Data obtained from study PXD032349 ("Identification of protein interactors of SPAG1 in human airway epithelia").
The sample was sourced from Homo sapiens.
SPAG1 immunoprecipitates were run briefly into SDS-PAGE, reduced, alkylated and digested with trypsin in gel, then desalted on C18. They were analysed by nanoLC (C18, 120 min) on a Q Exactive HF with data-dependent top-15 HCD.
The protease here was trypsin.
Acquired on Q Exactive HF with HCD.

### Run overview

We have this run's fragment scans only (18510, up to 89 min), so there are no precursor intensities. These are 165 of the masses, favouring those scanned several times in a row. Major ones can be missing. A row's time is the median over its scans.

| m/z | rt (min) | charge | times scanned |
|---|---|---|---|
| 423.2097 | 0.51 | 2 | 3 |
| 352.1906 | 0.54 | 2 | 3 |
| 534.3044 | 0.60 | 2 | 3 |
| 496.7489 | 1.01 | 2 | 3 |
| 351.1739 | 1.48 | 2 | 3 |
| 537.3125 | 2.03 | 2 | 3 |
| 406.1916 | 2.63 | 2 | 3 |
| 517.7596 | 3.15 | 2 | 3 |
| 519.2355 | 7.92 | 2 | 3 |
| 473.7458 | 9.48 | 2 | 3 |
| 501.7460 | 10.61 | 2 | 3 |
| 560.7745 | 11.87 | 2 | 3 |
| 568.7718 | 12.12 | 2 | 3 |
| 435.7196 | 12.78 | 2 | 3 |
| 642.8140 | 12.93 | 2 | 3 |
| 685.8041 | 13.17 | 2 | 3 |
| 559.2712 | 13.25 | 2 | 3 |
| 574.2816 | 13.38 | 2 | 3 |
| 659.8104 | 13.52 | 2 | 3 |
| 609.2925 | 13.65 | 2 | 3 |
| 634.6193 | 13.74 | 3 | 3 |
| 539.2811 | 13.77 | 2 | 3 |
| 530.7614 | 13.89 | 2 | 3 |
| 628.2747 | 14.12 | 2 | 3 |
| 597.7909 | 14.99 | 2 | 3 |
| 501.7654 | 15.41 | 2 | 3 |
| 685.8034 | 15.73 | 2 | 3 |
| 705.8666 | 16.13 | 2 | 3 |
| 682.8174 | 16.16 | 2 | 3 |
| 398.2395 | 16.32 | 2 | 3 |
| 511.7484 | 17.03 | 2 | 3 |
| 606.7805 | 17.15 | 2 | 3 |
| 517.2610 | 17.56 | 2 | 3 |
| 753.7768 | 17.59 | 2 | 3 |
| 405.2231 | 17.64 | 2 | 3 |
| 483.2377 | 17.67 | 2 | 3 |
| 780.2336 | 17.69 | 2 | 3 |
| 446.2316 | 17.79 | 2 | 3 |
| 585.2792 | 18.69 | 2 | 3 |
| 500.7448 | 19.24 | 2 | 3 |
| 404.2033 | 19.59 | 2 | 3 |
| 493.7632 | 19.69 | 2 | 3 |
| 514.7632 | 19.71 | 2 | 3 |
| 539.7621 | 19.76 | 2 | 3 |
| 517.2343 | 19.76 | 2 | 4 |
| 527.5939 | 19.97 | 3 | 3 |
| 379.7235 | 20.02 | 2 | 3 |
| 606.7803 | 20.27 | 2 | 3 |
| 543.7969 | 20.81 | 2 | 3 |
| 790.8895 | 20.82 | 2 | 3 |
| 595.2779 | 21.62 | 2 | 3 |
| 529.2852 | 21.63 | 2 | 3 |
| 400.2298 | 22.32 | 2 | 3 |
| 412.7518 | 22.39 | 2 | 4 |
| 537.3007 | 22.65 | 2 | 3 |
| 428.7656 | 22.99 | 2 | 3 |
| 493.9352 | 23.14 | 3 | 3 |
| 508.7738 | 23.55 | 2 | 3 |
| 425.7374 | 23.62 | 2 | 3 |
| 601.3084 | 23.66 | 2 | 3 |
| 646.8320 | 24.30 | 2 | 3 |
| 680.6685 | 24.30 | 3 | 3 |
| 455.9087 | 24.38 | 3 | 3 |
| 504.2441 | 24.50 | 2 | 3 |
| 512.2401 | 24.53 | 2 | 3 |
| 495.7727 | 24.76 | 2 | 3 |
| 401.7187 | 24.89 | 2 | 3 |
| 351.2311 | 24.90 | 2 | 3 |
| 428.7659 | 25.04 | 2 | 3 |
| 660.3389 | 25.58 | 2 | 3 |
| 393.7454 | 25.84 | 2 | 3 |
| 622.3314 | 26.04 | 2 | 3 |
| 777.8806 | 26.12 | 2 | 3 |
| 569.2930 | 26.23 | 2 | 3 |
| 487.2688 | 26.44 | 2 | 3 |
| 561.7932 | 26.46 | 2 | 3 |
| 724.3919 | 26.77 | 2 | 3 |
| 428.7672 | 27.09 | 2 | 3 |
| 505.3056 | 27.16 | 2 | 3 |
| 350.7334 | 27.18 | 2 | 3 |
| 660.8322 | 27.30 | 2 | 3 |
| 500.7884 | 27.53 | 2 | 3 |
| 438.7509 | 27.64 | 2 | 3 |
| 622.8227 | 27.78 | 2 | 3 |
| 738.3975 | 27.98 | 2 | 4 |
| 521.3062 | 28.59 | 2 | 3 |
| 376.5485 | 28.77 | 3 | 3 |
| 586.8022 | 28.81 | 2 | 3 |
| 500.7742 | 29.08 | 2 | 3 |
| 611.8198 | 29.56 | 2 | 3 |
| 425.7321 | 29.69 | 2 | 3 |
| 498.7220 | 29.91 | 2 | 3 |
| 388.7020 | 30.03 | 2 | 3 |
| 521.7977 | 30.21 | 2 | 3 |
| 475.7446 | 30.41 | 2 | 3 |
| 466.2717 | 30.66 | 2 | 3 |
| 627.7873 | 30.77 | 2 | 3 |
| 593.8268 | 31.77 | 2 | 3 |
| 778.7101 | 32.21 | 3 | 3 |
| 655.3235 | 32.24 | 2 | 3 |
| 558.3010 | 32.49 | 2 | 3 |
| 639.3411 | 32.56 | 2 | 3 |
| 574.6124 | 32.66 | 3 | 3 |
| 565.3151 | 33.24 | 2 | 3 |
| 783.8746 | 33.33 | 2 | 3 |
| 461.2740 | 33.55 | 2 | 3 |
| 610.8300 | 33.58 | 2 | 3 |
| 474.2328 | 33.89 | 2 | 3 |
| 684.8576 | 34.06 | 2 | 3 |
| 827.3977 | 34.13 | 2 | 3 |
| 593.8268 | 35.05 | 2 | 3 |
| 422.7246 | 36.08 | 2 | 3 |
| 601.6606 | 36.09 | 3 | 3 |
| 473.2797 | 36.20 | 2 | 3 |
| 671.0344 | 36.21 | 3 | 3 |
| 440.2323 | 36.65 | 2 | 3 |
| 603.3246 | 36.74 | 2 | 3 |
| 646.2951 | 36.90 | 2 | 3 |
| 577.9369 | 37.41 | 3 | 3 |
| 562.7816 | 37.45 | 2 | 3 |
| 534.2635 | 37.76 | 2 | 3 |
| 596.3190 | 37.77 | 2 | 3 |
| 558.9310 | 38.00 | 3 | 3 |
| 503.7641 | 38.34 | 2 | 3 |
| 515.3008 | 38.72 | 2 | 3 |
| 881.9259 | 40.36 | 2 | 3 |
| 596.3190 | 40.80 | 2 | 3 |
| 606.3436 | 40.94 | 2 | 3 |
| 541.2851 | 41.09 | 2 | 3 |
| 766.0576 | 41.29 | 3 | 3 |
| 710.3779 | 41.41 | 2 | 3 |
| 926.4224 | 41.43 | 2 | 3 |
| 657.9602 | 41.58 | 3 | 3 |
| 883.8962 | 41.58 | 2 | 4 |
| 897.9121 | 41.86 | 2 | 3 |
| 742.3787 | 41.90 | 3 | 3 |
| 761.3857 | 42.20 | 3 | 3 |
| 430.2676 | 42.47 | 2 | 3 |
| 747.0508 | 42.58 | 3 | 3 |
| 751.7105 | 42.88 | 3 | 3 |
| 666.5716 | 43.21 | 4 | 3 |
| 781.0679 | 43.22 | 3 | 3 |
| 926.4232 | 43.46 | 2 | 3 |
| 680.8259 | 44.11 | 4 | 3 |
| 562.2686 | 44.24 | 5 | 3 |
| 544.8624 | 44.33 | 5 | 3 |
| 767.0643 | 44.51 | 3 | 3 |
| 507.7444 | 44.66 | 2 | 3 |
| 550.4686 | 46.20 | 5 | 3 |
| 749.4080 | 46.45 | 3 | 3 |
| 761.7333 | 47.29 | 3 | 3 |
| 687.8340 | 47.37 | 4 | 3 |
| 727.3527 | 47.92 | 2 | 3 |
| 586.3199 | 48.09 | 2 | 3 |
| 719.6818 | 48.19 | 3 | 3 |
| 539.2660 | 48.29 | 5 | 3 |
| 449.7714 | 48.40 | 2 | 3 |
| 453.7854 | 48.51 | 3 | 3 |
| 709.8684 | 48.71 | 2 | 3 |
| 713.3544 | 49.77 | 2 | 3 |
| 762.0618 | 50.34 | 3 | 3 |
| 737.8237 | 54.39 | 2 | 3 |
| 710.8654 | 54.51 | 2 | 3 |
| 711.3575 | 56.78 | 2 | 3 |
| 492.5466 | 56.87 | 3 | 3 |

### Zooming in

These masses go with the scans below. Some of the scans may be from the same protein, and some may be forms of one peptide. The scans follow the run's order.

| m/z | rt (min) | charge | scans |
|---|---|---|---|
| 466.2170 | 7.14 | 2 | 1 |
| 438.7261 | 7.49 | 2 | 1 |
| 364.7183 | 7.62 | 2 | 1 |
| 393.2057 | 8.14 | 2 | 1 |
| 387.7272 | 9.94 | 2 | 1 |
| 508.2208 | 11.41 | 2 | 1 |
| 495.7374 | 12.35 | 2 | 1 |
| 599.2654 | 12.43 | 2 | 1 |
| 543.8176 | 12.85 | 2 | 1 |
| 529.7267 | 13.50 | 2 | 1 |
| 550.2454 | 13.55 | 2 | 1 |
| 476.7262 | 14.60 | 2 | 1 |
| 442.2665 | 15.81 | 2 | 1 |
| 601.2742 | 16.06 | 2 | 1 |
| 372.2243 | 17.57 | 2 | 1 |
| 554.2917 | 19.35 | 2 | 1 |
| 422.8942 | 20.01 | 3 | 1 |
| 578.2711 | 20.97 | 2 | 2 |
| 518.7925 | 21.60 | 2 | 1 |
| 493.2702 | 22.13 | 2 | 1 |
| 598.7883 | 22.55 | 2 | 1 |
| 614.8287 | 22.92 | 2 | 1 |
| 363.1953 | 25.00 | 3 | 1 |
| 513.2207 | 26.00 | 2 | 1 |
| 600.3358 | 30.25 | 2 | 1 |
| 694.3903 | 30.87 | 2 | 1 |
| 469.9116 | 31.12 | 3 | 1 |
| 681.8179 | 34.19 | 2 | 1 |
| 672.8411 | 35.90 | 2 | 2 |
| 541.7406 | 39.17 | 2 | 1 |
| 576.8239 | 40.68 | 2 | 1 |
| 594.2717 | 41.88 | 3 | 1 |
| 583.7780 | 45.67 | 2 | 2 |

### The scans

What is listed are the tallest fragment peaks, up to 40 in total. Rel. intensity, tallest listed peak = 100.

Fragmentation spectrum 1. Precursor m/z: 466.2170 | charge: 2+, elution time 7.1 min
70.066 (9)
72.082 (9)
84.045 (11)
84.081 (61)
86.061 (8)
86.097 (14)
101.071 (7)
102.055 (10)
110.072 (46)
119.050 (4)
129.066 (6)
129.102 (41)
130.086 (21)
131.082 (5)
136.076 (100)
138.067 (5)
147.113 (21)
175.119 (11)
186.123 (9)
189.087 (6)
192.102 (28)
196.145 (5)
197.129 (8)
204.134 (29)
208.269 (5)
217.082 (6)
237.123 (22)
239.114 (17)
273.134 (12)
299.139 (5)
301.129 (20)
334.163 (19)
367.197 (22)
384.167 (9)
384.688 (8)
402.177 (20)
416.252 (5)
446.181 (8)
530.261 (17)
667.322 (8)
Proposed sequence: YTHYYGK
Match confidence: 99%
Fragment matches: 84.081 is Imm-K-NH3 | 110.072 is Imm-H | 129.102 is y1-H2O | 130.086 is y1-NH3 | 136.076 is Imm-Y | 147.113 is y1 | 186.123 is y2-H2O | 204.134 is y2 | 237.123 is a2 | 239.114 is internal TH | 273.134 is internal HY-CO | 301.129 is internal HY | 334.163 is y5++ | 367.197 is y3 | 384.167 is b3-H2O | 384.688 is y6++ | 402.177 is b3 | 530.261 is y4 | 667.322 is y5

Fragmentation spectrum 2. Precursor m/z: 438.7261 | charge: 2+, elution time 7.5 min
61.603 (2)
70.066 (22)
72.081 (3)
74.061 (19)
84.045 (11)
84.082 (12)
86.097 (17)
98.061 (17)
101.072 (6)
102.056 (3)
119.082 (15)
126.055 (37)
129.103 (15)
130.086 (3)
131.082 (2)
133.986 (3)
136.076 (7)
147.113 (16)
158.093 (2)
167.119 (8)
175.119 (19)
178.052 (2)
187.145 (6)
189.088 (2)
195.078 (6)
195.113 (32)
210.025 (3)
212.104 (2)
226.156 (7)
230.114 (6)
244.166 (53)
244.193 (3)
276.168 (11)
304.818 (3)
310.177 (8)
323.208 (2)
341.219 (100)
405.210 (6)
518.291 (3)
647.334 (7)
Proposed sequence: TQEIETR
Match confidence: 99%
Fragment matches: 74.061 is a1 | 84.045 is Imm-E-H2O | 86.097 is Imm-L/I | 101.072 is Imm-Q | 102.056 is Imm-E | 158.093 is y1-NH3 | 175.119 is y1 | 212.104 is b2-H2O | 230.114 is b2 | 276.168 is y2 | 405.210 is y3 | 518.291 is y4 | 647.334 is y5

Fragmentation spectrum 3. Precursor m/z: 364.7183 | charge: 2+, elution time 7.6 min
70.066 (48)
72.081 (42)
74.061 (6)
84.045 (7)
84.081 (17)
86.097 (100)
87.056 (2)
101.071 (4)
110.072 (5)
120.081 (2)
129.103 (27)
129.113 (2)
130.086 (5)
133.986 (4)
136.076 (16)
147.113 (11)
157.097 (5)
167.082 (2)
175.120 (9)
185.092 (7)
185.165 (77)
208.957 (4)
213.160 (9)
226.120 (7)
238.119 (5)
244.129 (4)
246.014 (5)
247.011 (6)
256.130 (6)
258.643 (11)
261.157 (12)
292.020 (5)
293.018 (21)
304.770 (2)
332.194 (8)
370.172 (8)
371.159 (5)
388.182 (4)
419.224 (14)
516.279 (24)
Proposed sequence: VIPSANK
Match confidence: 99%
Fragment matches: 70.066 is Imm-P | 72.081 is Imm-V | 84.081 is Imm-K-NH3 | 86.097 is Imm-L/I | 87.056 is Imm-N | 129.103 is y1-H2O | 130.086 is y1-NH3 | 147.113 is y1 | 157.097 is internal PS-CO | 167.082 is internal PS-H2O | 185.092 is internal PS | 185.165 is a2 | 213.160 is b2 | 238.119 is internal PSA-H2O | 244.129 is y2-NH3 | 256.130 is internal PSA | 258.643 is y5++ | 261.157 is y2 | 332.194 is y3 | 370.172 is internal PSAN | 419.224 is y4 | 516.279 is y5

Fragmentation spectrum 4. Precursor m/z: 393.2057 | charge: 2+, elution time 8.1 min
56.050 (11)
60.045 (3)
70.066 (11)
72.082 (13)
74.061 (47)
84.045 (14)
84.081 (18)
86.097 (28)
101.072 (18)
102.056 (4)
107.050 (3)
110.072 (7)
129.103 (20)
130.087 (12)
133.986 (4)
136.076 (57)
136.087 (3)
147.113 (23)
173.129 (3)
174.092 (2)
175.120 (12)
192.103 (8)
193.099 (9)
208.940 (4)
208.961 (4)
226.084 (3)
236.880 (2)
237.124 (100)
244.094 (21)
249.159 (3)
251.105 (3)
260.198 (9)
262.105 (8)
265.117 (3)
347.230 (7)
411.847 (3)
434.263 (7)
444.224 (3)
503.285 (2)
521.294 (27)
Proposed sequence: TYSSSLK
Match confidence: 99%
Fragment matches: 60.045 is Imm-S | 74.061 is a1 | 84.081 is Imm-K-NH3 | 86.097 is Imm-L/I | 129.103 is y1-H2O | 130.087 is y1-NH3 | 136.076 is Imm-Y | 147.113 is y1 | 237.124 is a2 | 244.094 is internal SSS-H2O | 251.105 is internal YS | 260.198 is y2 | 262.105 is internal SSS | 265.117 is b2 | 347.230 is y3 | 434.263 is y4 | 503.285 is y5-H2O | 521.294 is y5

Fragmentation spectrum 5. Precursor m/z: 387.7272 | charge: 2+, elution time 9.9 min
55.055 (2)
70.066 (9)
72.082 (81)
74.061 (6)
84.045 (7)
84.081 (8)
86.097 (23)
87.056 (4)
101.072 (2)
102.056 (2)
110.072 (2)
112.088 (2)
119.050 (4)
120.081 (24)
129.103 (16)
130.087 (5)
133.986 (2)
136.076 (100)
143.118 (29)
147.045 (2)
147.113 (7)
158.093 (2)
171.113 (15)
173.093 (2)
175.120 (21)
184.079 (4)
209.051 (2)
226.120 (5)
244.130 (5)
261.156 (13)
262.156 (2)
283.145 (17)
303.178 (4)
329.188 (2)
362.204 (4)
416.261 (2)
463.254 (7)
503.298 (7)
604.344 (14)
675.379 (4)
Proposed sequence: VATSLQR
Match confidence: 99%
Fragment matches: 72.082 is Imm-V | 74.061 is Imm-T | 84.045 is Imm-Q-NH3 | 86.097 is Imm-L/I | 101.072 is Imm-Q | 112.088 is Imm-R-NH3 | 143.118 is a2 | 158.093 is y1-NH3 | 171.113 is b2 | 173.093 is internal AT | 175.120 is y1 | 303.178 is y2 | 329.188 is y6-H2O++ | 416.261 is y3 | 503.298 is y4 | 604.344 is y5 | 675.379 is y6

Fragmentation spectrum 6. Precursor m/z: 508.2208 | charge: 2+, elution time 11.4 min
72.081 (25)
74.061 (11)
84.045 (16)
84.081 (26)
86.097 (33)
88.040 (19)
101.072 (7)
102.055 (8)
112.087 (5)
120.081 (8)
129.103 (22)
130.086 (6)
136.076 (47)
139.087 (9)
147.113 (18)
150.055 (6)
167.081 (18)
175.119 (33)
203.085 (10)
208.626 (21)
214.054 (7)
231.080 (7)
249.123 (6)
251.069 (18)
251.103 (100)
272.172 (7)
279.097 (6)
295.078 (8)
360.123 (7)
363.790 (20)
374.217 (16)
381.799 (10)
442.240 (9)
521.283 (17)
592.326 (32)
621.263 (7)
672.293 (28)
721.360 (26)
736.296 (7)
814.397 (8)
Proposed sequence: M(+15.99)M(+15.99)EAFAQR
Match confidence: 99%
Fragment matches: 84.045 is Imm-E-H2O | 101.072 is Imm-Q | 102.055 is Imm-E | 112.087 is Imm-R-NH3 | 120.081 is Imm-F | 175.119 is y1 | 231.080 is b2-CH4SO | 295.078 is b2 | 360.123 is b3-CH4SO | 374.217 is y3 | 521.283 is y4 | 592.326 is y5 | 721.360 is y6

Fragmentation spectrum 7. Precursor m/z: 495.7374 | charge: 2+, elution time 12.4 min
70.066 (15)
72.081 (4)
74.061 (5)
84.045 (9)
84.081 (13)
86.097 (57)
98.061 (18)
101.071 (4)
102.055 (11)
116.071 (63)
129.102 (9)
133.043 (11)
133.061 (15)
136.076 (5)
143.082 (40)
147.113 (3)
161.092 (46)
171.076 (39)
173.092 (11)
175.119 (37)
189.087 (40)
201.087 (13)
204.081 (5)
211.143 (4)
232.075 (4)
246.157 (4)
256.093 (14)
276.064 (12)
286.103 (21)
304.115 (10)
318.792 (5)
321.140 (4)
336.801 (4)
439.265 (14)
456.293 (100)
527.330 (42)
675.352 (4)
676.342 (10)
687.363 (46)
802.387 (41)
Proposed sequence: STDC(+57.02)APLAR
Match confidence: 99%
Fragment matches: 70.066 is Imm-P | 74.061 is Imm-T | 86.097 is Imm-L/I | 133.043 is Imm-C(cam) | 161.092 is a2 | 171.076 is b2-H2O | 175.119 is y1 | 189.087 is b2 | 204.081 is internal C(+57.02)A-CO | 211.143 is internal PL | 232.075 is internal C(+57.02)A | 246.157 is y2 | 276.064 is internal DC(+57.02) | 286.103 is b3-H2O | 304.115 is b3 | 439.265 is y4-NH3 | 456.293 is y4 | 527.330 is y5 | 687.363 is y6 | 802.387 is y7

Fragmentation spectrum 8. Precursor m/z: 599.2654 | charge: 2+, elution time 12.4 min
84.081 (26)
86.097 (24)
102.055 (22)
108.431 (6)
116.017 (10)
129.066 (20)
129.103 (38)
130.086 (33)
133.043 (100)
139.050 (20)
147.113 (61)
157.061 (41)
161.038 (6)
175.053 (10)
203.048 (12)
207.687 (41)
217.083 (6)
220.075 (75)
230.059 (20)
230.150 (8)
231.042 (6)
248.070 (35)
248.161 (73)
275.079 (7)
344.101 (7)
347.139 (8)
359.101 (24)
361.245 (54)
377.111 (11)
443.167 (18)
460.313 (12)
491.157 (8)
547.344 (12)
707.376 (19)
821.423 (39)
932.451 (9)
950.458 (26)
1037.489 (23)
Proposed sequence: C(+57.02)SENC(+57.02)SVLTK
Match confidence: 99%
Fragment matches: 84.081 is Imm-K-NH3 | 86.097 is Imm-L/I | 102.055 is Imm-E | 129.103 is y1-H2O | 130.086 is y1-NH3 | 133.043 is a1 | 147.113 is y1 | 217.083 is internal SE | 220.075 is a2 | 230.059 is b2-H2O | 230.150 is y2-H2O | 248.070 is b2 | 248.161 is y2 | 275.079 is internal NC(+57.02) | 347.139 is internal C(+57.02)SV | 359.101 is b3-H2O | 361.245 is y3 | 377.111 is b3 | 460.313 is y4 | 491.157 is b4 | 547.344 is y5 | 707.376 is y6 | 821.423 is y7 | 932.451 is y8-H2O | 950.458 is y8 | 1037.489 is y9

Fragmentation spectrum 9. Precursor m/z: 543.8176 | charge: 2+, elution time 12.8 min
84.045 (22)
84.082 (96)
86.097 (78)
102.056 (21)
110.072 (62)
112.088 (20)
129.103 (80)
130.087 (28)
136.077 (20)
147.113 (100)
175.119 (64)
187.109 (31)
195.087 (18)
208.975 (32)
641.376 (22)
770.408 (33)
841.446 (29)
Proposed sequence: no peptide assigned

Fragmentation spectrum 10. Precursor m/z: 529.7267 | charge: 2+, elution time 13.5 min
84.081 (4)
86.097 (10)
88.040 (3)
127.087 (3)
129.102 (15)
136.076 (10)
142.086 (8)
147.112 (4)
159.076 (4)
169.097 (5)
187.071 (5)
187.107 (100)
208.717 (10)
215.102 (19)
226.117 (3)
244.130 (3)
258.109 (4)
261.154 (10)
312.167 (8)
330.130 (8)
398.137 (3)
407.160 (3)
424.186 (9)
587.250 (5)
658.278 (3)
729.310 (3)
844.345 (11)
Proposed sequence: DVDSAYM(+15.99)NK
Match confidence: 99%
Fragment matches: 84.081 is Imm-K-NH3 | 88.040 is a1 | 129.102 is y1-H2O | 136.076 is Imm-Y | 147.112 is y1 | 159.076 is internal SA | 187.107 is a2 | 215.102 is b2 | 244.130 is y2-NH3 | 261.154 is y2 | 330.130 is b3 | 729.310 is y6 | 844.345 is y7

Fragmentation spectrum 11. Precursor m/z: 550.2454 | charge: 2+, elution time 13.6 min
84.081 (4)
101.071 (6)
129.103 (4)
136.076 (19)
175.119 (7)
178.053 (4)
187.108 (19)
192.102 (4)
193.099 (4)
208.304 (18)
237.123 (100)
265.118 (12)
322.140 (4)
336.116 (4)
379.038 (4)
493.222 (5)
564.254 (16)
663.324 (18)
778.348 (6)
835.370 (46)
Proposed sequence: TYGDVATGC(+57.02)R
Match confidence: 99%
Fragment matches: 136.076 is Imm-Y | 175.119 is y1 | 237.123 is a2 | 265.118 is b2 | 322.140 is b3 | 336.116 is internal YGD | 493.222 is y4 | 564.254 is y5 | 663.324 is y6 | 778.348 is y7 | 835.370 is y8

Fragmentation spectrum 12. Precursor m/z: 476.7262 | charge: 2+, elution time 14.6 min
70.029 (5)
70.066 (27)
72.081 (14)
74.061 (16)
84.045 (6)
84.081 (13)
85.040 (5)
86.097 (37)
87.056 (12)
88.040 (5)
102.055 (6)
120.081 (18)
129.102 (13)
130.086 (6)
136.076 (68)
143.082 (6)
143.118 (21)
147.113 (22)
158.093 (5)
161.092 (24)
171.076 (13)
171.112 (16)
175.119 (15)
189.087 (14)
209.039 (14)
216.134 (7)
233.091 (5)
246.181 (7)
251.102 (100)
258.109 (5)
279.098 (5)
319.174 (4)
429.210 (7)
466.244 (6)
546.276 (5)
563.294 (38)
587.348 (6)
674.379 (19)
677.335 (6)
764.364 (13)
Proposed sequence: TSSNPFSGR
Match confidence: 99%
Fragment matches: 70.066 is Imm-P | 74.061 is a1 | 87.056 is Imm-N | 120.081 is Imm-F | 158.093 is y1-NH3 | 161.092 is a2 | 171.076 is b2-H2O | 175.119 is y1 | 189.087 is b2 | 258.109 is b3-H2O | 319.174 is y3 | 466.244 is y4 | 546.276 is y5-NH3 | 563.294 is y5 | 677.335 is y6 | 764.364 is y7

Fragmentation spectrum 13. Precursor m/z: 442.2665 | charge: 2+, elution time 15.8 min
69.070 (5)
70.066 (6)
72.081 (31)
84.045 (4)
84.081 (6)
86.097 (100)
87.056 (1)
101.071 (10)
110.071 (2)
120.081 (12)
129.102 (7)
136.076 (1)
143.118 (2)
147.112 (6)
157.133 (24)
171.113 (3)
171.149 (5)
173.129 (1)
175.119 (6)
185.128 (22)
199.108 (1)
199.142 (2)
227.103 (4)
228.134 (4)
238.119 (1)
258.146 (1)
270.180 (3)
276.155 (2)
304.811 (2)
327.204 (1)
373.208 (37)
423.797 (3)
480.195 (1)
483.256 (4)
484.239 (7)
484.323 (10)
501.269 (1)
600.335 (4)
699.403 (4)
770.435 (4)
Proposed sequence: IAVVQPEK
Match confidence: 99%
Fragment matches: 70.066 is Imm-P | 72.081 is Imm-V | 84.045 is Imm-E-H2O | 84.081 is Imm-K-NH3 | 86.097 is Imm-L/I | 101.071 is Imm-Q | 129.102 is y1-H2O | 143.118 is internal AV-CO | 147.112 is y1 | 157.133 is a2 | 171.113 is internal AV | 171.149 is internal VV-CO | 185.128 is b2 | 199.108 is internal PE-CO | 199.142 is internal VV | 227.103 is internal PE | 228.134 is internal VQ | 258.146 is y2-H2O | 270.180 is internal AVV | 276.155 is y2 | 327.204 is internal VVQ | 373.208 is y3 | 483.256 is y4-H2O | 484.239 is y4-NH3 | 501.269 is y4 | 600.335 is y5 | 699.403 is y6 | 770.435 is y7

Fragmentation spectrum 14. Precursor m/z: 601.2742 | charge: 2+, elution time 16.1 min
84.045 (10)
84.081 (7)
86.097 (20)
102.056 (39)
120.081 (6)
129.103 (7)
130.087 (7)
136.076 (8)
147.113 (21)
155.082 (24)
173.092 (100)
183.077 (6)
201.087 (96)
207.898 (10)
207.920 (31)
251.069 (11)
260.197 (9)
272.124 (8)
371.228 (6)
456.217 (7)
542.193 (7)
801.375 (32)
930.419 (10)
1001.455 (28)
Proposed sequence: AEAESM(+31.99)YQIK
Match confidence: 85%
Fragment matches: 84.045 is Imm-E-H2O | 84.081 is Imm-K-NH3 | 86.097 is Imm-L/I | 102.056 is Imm-E | 129.103 is y1-H2O | 130.087 is y1-NH3 | 136.076 is Imm-Y | 147.113 is y1 | 173.092 is a2 | 183.077 is b2-H2O | 201.087 is b2 | 251.069 is internal SM(+31.99) | 260.197 is y2 | 272.124 is b3 | 371.228 is y3-NH3 | 542.193 is internal SM(+31.99)YQ | 801.375 is y6 | 930.419 is y7 | 1001.455 is y8

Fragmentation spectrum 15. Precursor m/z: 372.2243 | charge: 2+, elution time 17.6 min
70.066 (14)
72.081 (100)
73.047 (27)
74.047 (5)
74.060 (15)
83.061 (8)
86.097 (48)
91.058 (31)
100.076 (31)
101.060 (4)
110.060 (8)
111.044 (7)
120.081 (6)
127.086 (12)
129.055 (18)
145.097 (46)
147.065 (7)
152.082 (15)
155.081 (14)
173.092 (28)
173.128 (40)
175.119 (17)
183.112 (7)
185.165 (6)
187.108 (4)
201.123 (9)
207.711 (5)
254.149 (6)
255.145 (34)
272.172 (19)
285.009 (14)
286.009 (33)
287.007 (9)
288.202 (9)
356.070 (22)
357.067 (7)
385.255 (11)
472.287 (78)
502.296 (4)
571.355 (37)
Proposed sequence: ATSVLPR
Match confidence: 25%
Lower-ranked matches: ATVSLPR - 15%
These differ by one swap of neighbours.
Fragment matches for the leading candidate: 70.066 is Imm-P | 72.081 is Imm-V | 74.060 is Imm-T | 86.097 is Imm-L/I | 145.097 is a2 | 155.081 is b2-H2O | 173.092 is b2 | 175.119 is y1 | 187.108 is internal SV | 255.145 is y2-NH3 | 272.172 is y2 | 385.255 is y3 | 571.355 is y5

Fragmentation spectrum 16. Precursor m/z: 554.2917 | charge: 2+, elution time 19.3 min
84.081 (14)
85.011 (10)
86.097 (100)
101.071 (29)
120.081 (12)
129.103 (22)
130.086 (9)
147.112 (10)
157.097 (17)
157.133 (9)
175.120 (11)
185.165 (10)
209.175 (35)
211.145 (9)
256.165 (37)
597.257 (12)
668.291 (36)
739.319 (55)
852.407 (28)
Proposed sequence: VGVLAASM(+31.99)EAK
Match confidence: 85%
Fragment matches: 84.081 is Imm-K-NH3 | 86.097 is Imm-L/I | 129.103 is a2 | 130.086 is y1-NH3 | 147.112 is y1 | 157.097 is b2 | 256.165 is b3 | 597.257 is y5 | 668.291 is y6 | 739.319 is y7 | 852.407 is y8

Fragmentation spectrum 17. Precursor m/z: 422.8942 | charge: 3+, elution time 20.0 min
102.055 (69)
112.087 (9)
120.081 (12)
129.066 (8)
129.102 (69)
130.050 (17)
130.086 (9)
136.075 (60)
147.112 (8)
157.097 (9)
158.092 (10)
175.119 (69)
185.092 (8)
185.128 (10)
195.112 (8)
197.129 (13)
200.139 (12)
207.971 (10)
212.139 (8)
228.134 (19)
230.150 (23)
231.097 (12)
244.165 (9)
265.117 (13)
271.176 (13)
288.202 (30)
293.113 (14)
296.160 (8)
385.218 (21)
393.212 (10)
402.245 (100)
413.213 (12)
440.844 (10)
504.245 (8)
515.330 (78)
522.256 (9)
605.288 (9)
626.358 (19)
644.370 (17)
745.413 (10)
Proposed sequence: TKYETELNLR
Match confidence: 98%
Fragment matches: 102.055 is Imm-E | 112.087 is Imm-R-NH3 | 136.075 is Imm-Y | 158.092 is y1-NH3 | 175.119 is y1 | 200.139 is internal LN-CO | 212.139 is b2-H2O | 228.134 is internal LN | 230.150 is b2 | 231.097 is internal ET | 265.117 is internal YE-CO | 271.176 is y2-NH3 | 288.202 is y2 | 293.113 is internal YE | 385.218 is y3-NH3 | 393.212 is b3 | 402.245 is y3 | 504.245 is b4-H2O | 515.330 is y4 | 522.256 is b4 | 605.288 is b5-H2O | 626.358 is y5-H2O | 644.370 is y5 | 745.413 is y6

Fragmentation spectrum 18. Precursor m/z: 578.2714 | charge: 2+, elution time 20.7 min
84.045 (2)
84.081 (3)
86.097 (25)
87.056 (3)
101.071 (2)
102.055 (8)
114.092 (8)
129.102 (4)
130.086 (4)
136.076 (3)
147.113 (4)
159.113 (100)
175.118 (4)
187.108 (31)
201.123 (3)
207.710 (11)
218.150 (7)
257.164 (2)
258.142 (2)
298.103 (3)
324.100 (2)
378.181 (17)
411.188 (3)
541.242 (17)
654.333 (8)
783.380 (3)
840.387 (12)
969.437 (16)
Proposed sequence: SVEGEIYC(+57.02)AK
Match confidence: 99%
Fragment matches: 84.045 is Imm-E-H2O | 84.081 is Imm-K-NH3 | 86.097 is Imm-L/I | 102.055 is Imm-E | 129.102 is y1-H2O | 130.086 is y1-NH3 | 136.076 is Imm-Y | 147.113 is y1 | 159.113 is a2 | 187.108 is b2 | 201.123 is y2-NH3 | 218.150 is y2 | 324.100 is internal YC(+57.02) | 378.181 is y3 | 541.242 is y4 | 654.333 is y5 | 840.387 is y7 | 969.437 is y8

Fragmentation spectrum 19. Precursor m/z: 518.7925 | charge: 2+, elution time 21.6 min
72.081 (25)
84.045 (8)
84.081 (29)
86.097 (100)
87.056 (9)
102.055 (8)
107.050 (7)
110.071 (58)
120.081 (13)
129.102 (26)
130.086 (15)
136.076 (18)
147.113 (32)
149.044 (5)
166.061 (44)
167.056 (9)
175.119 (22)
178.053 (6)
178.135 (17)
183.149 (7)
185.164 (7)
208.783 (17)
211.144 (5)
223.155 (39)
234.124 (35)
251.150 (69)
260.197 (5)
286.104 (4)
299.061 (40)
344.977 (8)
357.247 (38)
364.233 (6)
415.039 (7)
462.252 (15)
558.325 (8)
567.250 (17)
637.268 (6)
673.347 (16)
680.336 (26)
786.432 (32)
Proposed sequence: LHLDSNPLK
Match confidence: 99%
Fragment matches: 84.081 is Imm-K-NH3 | 86.097 is Imm-L/I | 87.056 is Imm-N | 110.071 is Imm-H | 129.102 is y1-H2O | 130.086 is y1-NH3 | 147.113 is y1 | 183.149 is internal PL-CO | 211.144 is internal PL | 223.155 is a2 | 251.150 is b2 | 260.197 is y2 | 357.247 is y3 | 364.233 is b3 | 462.252 is y8++ | 558.325 is y5 | 673.347 is y6 | 680.336 is b6 | 786.432 is y7

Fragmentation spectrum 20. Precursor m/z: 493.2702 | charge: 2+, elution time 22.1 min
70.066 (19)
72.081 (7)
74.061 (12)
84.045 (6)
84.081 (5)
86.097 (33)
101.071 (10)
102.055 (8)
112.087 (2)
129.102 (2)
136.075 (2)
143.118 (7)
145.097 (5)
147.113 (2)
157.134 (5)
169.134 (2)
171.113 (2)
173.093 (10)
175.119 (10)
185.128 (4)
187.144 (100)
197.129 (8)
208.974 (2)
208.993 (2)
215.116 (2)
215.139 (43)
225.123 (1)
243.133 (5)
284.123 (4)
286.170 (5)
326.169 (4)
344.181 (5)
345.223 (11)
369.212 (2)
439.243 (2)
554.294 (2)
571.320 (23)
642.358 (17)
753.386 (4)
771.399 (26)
Proposed sequence: TLEAPEGIR
Match confidence: 99%
Fragment matches: 70.066 is Imm-P | 74.061 is a1 | 84.045 is Imm-E-H2O | 86.097 is Imm-L/I | 102.055 is Imm-E | 112.087 is Imm-R-NH3 | 143.118 is internal GI-CO | 171.113 is internal GI | 175.119 is y1 | 187.144 is a2 | 197.129 is b2-H2O | 215.139 is b2 | 225.123 is internal LE-H2O | 243.133 is internal LE | 284.123 is internal PEG | 326.169 is b3-H2O | 344.181 is b3 | 345.223 is y3 | 554.294 is y5-NH3 | 571.320 is y5 | 642.358 is y6 | 753.386 is y7-H2O | 771.399 is y7

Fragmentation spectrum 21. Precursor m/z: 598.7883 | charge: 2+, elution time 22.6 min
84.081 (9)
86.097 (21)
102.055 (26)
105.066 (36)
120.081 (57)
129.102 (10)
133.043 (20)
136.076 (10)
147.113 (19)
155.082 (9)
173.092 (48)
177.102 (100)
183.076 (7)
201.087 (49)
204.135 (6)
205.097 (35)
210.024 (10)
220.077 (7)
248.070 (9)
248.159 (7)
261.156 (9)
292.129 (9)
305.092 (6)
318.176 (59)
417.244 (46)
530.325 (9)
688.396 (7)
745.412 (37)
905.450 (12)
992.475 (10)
Proposed sequence: GFSC(+57.02)GSAIVGGGK
Match confidence: 99%
Fragment matches: 84.081 is Imm-K-NH3 | 86.097 is Imm-L/I | 120.081 is Imm-F | 129.102 is y1-H2O | 133.043 is Imm-C(cam) | 147.113 is y1 | 177.102 is a2 | 204.135 is y2 | 205.097 is b2 | 220.077 is internal SC(+57.02)-CO | 248.070 is internal SC(+57.02) | 261.156 is y3 | 292.129 is b3 | 305.092 is internal SC(+57.02)G | 318.176 is y4 | 417.244 is y5 | 530.325 is y6 | 688.396 is y8 | 745.412 is y9 | 905.450 is y10 | 992.475 is y11

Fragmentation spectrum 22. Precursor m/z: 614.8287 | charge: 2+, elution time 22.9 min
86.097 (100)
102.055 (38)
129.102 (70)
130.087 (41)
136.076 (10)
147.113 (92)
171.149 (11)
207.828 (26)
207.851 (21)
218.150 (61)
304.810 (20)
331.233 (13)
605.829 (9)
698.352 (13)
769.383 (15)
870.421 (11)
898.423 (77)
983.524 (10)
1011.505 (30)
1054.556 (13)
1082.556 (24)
Proposed sequence: TVRM(+15.99)QEHLAK
Match confidence: 90%
Fragment matches: 86.097 is Imm-L/I | 102.055 is Imm-E | 129.102 is y1-H2O | 130.087 is y1-NH3 | 147.113 is y1 | 218.150 is y2 | 331.233 is y3 | 605.829 is p-H2O++ | 870.421 is a7 | 898.423 is b7 | 1011.505 is b8 | 1082.556 is b9

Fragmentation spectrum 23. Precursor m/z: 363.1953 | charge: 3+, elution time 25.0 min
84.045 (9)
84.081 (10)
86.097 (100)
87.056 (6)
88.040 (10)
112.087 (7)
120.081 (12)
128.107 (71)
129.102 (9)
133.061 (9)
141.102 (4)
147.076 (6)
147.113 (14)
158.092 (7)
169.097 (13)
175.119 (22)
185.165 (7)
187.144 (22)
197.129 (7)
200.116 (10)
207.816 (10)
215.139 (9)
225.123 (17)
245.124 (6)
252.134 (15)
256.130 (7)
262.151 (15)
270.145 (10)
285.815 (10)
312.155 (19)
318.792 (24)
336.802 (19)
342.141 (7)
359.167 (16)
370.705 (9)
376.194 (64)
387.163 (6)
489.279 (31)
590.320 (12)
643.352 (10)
Proposed sequence: (+42.01)-LSSPATLNSR
Match confidence: 90%
Fragment matches: 86.097 is Imm-L/I | 87.056 is Imm-N | 112.087 is Imm-R-NH3 | 128.107 is a1 | 141.102 is internal PA-CO | 158.092 is y1-NH3 | 169.097 is internal PA | 175.119 is y1 | 215.139 is a2 | 225.123 is b2-H2O | 245.124 is y2-NH3 | 252.134 is internal PAT-H2O | 256.130 is internal SPA | 262.151 is y2 | 270.145 is internal PAT | 312.155 is b3-H2O | 359.167 is y3-NH3 | 370.705 is y7-H2O++ | 376.194 is y3 | 489.279 is y4 | 643.352 is y6-H2O

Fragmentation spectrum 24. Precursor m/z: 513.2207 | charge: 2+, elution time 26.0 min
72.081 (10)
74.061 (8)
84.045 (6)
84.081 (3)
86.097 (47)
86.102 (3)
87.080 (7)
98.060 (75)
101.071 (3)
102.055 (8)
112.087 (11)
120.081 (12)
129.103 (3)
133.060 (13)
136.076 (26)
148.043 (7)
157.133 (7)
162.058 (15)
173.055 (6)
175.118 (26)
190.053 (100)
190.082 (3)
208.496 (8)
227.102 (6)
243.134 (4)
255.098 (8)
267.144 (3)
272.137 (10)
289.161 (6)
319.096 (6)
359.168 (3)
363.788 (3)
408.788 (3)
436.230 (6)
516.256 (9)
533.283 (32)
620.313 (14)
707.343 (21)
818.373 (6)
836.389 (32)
Proposed sequence: (+42.01)-M(+15.99)ESSPFNR
Match confidence: 99%
Fragment matches: 84.045 is Imm-E-H2O | 102.055 is Imm-E | 112.087 is Imm-R-NH3 | 120.081 is Imm-F | 162.058 is a1 | 175.118 is y1 | 190.053 is b1 | 255.098 is b2-CH4SO | 267.144 is y4++ | 272.137 is y2-NH3 | 289.161 is y2 | 319.096 is b2 | 359.168 is internal PFN | 436.230 is y3 | 516.256 is y4-NH3 | 533.283 is y4 | 620.313 is y5 | 707.343 is y6 | 818.373 is y7-H2O | 836.389 is y7

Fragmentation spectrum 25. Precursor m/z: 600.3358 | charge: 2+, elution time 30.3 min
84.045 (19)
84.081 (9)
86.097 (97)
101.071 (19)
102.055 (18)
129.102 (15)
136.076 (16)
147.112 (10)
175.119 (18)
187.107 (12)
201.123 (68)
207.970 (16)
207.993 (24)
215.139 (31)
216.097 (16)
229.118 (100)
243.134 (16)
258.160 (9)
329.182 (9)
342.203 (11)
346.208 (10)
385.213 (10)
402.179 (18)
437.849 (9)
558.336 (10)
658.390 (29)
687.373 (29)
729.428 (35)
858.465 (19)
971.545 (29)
Proposed sequence: VELEAALQQAK
Match confidence: 99%
Fragment matches: 84.045 is Imm-E-H2O | 84.081 is Imm-K-NH3 | 86.097 is Imm-L/I | 101.071 is Imm-Q | 102.055 is Imm-E | 129.102 is y1-H2O | 147.112 is y1 | 201.123 is a2 | 215.139 is internal EL-CO | 229.118 is b2 | 243.134 is internal EL | 329.182 is y3-NH3 | 342.203 is b3 | 346.208 is y3 | 658.390 is y6 | 729.428 is y7 | 858.465 is y8 | 971.545 is y9

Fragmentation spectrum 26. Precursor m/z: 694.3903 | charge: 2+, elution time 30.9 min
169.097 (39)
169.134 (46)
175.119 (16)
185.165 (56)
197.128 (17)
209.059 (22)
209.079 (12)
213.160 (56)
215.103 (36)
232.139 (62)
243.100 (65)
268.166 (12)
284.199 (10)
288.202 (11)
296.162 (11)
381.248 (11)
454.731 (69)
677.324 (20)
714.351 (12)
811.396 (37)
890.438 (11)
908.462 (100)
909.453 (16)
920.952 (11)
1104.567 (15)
Proposed sequence: LVAPVPPGAAPAN(+0.98)GR
Match confidence: 98%
Fragment matches: 169.097 is internal AP | 169.134 is internal PV-CO | 175.119 is y1 | 185.165 is a2 | 197.128 is internal PV | 213.160 is b2 | 232.139 is y2 | 268.166 is internal VAP | 284.199 is b3 | 381.248 is b4 | 454.731 is y10++ | 714.351 is y8 | 811.396 is y9 | 908.462 is y10 | 1104.567 is y12

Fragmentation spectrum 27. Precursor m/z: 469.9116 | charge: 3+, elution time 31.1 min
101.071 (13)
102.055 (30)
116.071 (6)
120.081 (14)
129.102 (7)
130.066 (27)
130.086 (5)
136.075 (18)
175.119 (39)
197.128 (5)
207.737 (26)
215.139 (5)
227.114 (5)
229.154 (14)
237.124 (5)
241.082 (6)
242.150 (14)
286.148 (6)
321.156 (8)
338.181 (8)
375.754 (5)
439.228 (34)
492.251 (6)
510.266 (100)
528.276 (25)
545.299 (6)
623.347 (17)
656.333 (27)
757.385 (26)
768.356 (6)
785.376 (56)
Proposed sequence: (+27.99)-TRLEQEIATYR
Match confidence: 90%
Fragment matches: 101.071 is Imm-Q | 102.055 is a1 | 136.075 is Imm-Y | 175.119 is y1 | 286.148 is b2 | 321.156 is y2-NH3 | 338.181 is y2 | 439.228 is y3 | 492.251 is y4-H2O | 510.266 is y4 | 528.276 is b4 | 623.347 is y5 | 656.333 is b5 | 757.385 is a6 | 768.356 is b6-NH3 | 785.376 is b6

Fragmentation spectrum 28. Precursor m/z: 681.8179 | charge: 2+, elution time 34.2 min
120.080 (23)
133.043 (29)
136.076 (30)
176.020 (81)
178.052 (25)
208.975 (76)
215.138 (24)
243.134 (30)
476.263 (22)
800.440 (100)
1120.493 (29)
Proposed sequence: LEC(+57.02)C(+57.02)PNLFGPR
Match confidence: 90%
Fragment matches: 120.080 is Imm-F | 133.043 is Imm-C(cam) | 215.138 is a2 | 243.134 is b2 | 476.263 is y4 | 800.440 is y7 | 1120.493 is y9

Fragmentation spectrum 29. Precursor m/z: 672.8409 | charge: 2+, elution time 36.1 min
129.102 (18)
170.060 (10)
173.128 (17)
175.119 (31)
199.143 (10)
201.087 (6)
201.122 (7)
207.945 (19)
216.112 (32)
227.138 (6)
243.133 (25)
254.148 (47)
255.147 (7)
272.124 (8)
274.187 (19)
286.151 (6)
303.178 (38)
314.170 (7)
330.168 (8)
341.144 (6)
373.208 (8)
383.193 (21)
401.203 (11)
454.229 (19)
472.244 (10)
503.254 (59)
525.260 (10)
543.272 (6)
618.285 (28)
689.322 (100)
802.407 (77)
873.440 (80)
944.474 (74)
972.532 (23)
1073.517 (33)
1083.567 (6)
Proposed sequence: ASLEAAIADAEQR
Match confidence: 99%
Fragment matches: 173.128 is internal SL-CO | 175.119 is y1 | 201.087 is internal EA | 201.122 is internal SL | 243.133 is internal LE | 254.148 is b3-H2O | 272.124 is internal EAA | 286.151 is y2-NH3 | 303.178 is y2 | 314.170 is internal LEA | 330.168 is internal SLE | 373.208 is a4 | 383.193 is b4-H2O | 401.203 is b4 | 454.229 is b5-H2O | 472.244 is b5 | 503.254 is y4 | 525.260 is b6-H2O | 543.272 is b6 | 618.285 is y5 | 689.322 is y6 | 802.407 is y7 | 873.440 is y8 | 944.474 is y9 | 1073.517 is y10

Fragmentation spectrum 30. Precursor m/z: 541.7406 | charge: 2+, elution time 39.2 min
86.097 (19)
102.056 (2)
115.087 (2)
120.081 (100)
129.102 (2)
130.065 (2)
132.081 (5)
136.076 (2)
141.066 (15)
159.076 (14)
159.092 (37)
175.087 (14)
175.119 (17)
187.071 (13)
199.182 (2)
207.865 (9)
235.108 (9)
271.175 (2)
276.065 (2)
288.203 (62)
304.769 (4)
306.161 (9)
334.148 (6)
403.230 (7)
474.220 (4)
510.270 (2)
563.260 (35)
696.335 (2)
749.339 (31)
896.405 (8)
Proposed sequence: ADFWC(+57.02)DIR
Match confidence: 99%
Fragment matches: 86.097 is Imm-L/I | 120.081 is Imm-F | 159.076 is a2 | 159.092 is Imm-W | 175.119 is y1 | 187.071 is b2 | 271.175 is y2-NH3 | 276.065 is internal C(+57.02)D | 288.203 is y2 | 403.230 is y3 | 563.260 is y4 | 749.339 is y5 | 896.405 is y6

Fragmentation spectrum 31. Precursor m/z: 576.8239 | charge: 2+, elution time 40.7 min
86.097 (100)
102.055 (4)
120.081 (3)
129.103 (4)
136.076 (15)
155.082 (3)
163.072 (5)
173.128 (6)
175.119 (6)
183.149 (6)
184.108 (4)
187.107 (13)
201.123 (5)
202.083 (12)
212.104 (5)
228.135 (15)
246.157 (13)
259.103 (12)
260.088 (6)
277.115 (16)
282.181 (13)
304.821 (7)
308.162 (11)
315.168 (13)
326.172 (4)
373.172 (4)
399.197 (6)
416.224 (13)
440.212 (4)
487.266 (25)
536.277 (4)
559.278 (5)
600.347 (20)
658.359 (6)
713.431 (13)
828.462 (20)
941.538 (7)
Proposed sequence: NPLDLIAPGSR
Match confidence: 99%
Fragment matches: 86.097 is Imm-L/I | 155.082 is internal PG | 175.119 is y1 | 184.108 is a2 | 212.104 is b2 | 282.181 is internal IAP | 308.162 is b3-NH3 | 326.172 is internal PLD | 399.197 is y4-NH3 | 416.224 is y4 | 440.212 is b4 | 487.266 is y5 | 536.277 is b5-NH3 | 600.347 is y6 | 713.431 is y7 | 828.462 is y8 | 941.538 is y9

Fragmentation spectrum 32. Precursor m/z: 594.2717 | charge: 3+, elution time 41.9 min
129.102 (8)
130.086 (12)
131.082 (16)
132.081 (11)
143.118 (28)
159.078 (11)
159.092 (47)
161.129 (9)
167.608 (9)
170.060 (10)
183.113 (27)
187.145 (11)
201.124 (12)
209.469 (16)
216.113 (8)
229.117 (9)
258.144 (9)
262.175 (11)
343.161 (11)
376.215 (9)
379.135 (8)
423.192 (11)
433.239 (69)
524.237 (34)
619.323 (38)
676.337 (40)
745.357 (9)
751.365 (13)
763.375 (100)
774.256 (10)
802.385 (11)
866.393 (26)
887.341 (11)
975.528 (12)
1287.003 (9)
Proposed sequence: unassigned

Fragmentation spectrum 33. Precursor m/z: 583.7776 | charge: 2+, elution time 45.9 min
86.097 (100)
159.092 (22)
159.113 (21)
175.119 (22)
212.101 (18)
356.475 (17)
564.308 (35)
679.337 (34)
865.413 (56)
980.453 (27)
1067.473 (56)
Proposed sequence: VSDWDEFLR
Match confidence: 99%
Fragment matches: 86.097 is Imm-L/I | 159.092 is Imm-W | 159.113 is a2 | 175.119 is y1 | 564.308 is y4 | 679.337 is y5 | 865.413 is y6 | 980.453 is y7 | 1067.473 is y8

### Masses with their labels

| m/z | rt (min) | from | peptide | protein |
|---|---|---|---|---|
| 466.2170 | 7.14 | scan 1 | YTHYYGK | SFMBT1 |
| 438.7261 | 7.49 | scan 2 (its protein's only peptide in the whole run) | TQEIETR | SSH1 (rests on one peptide) |
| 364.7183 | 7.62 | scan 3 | VIPSANK | SCEL |
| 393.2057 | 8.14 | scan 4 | TYSSSLK | LAD1 |
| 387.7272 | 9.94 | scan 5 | VATSLQR | SCEL |
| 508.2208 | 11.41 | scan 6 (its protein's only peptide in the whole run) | M(+15.99)M(+15.99)EAFAQR | CYTH1 (or a close relative) (rests on one peptide) |
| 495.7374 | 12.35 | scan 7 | STDC(+57.02)APLAR | SFMBT1 |
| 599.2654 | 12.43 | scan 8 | C(+57.02)SENC(+57.02)SVLTK | SFMBT1 |
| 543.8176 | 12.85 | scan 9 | no label | - |
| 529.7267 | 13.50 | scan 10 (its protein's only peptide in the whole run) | DVDSAYM(+15.99)NK | KRT3 (or a close relative), a contaminant (rests on one peptide) |
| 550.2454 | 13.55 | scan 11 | TYGDVATGC(+57.02)R | LAMB3 |
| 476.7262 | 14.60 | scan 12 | TSSNPFSGR | FAM83A |
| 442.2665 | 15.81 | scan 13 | IAVVQPEK | SFMBT1 (or a close relative) |
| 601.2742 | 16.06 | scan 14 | AEAESM(+31.99)YQIK | KRT8 (or a close relative) |
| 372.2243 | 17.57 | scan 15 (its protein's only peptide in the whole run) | ATSVLPR (only a guess) | SPATA7, if the peptide is right (rests on one peptide) |
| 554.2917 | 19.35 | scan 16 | VGVLAASM(+31.99)EAK | LIMA1 |
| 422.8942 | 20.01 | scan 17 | TKYETELNLR | KRT14 (or a close relative), a contaminant |
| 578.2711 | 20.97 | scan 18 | SVEGEIYC(+57.02)AK | FAM83A |
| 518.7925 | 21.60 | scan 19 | LHLDSNPLK | SFMBT1 |
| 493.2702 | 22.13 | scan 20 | TLEAPEGIR | SFMBT1 |
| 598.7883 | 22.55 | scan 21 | GFSC(+57.02)GSAIVGGGK | KRT4 (or a close relative), a contaminant |
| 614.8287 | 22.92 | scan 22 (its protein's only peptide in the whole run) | TVRM(+15.99)QEHLAK | DLEC1 (rests on one peptide) |
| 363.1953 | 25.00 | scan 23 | (+42.01)-LSSPATLNSR | Trypsin (P00761) of Sus scrofa, a contaminant |
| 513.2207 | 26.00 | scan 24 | (+42.01)-M(+15.99)ESSPFNR | LIMA1 |
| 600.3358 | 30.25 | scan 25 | VELEAALQQAK | KRT4 (or a close relative), a contaminant |
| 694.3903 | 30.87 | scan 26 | LVAPVPPGAAPAN(+0.98)GR | FAM83A |
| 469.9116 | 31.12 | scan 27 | (+27.99)-TRLEQEIATYR | KRT14 (or a close relative), a contaminant |
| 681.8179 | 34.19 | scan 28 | LEC(+57.02)C(+57.02)PNLFGPR | SFMBT1 |
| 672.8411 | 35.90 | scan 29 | ASLEAAIADAEQR | KRT8 (or a close relative) |
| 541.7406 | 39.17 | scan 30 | ADFWC(+57.02)DIR | SFMBT1 |
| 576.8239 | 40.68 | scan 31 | NPLDLIAPGSR | SFMBT1 |
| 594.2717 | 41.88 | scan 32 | no label | - |
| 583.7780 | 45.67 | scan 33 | VSDWDEFLR | SFMBT1 |

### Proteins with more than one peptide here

- Scans 1, 7, 8, 13, 19, 20, 28, 30, 31 and 33: 10 peptides of Scm-like with four MBT domains protein 1 (SFMBT1, Q9UHJ3). These scans cover residues 93-100, 116-124, 127-135, 157-167, 464-471, 607-617, 623-632, 635-641, 787-795 and 807-815 of its 866 residues. 1 of the peptides could also come from a close relative.
- Scans 3 and 5: 2 peptides of Sciellin (SCEL, O95171). These scans cover residues 241-247 and 456-462 of its 688 residues.
- Scans 12, 18 and 26: 3 peptides of Protein FAM83A (FAM83A, Q86UY5). These scans cover residues 222-231, 304-318 and 330-338 of its 434 residues.
- Scans 14 and 29: 2 peptides of Keratin, type II cytoskeletal 8 (KRT8, P05787). These scans cover residues 276-285 and 329-341 of its 483 residues.
- Scans 16 and 24: 2 peptides of LIM domain and actin-binding protein 1 (LIMA1, Q9UHB6). These scans cover residues 1-8 and 501-511 of its 759 residues.
- Scans 17 and 27: 2 peptides of Keratin, type I cytoskeletal 14 (KRT14, P02533), a common contaminant. These scans cover residues 202-211 and 406-416 of its 472 residues. 1 of the peptides could also come from a close relative.
- Scans 21 and 25: 2 peptides of Keratin, type II cytoskeletal 4 (KRT4, P19013), a common contaminant. These scans cover residues 14-26 and 402-412 of its 520 residues.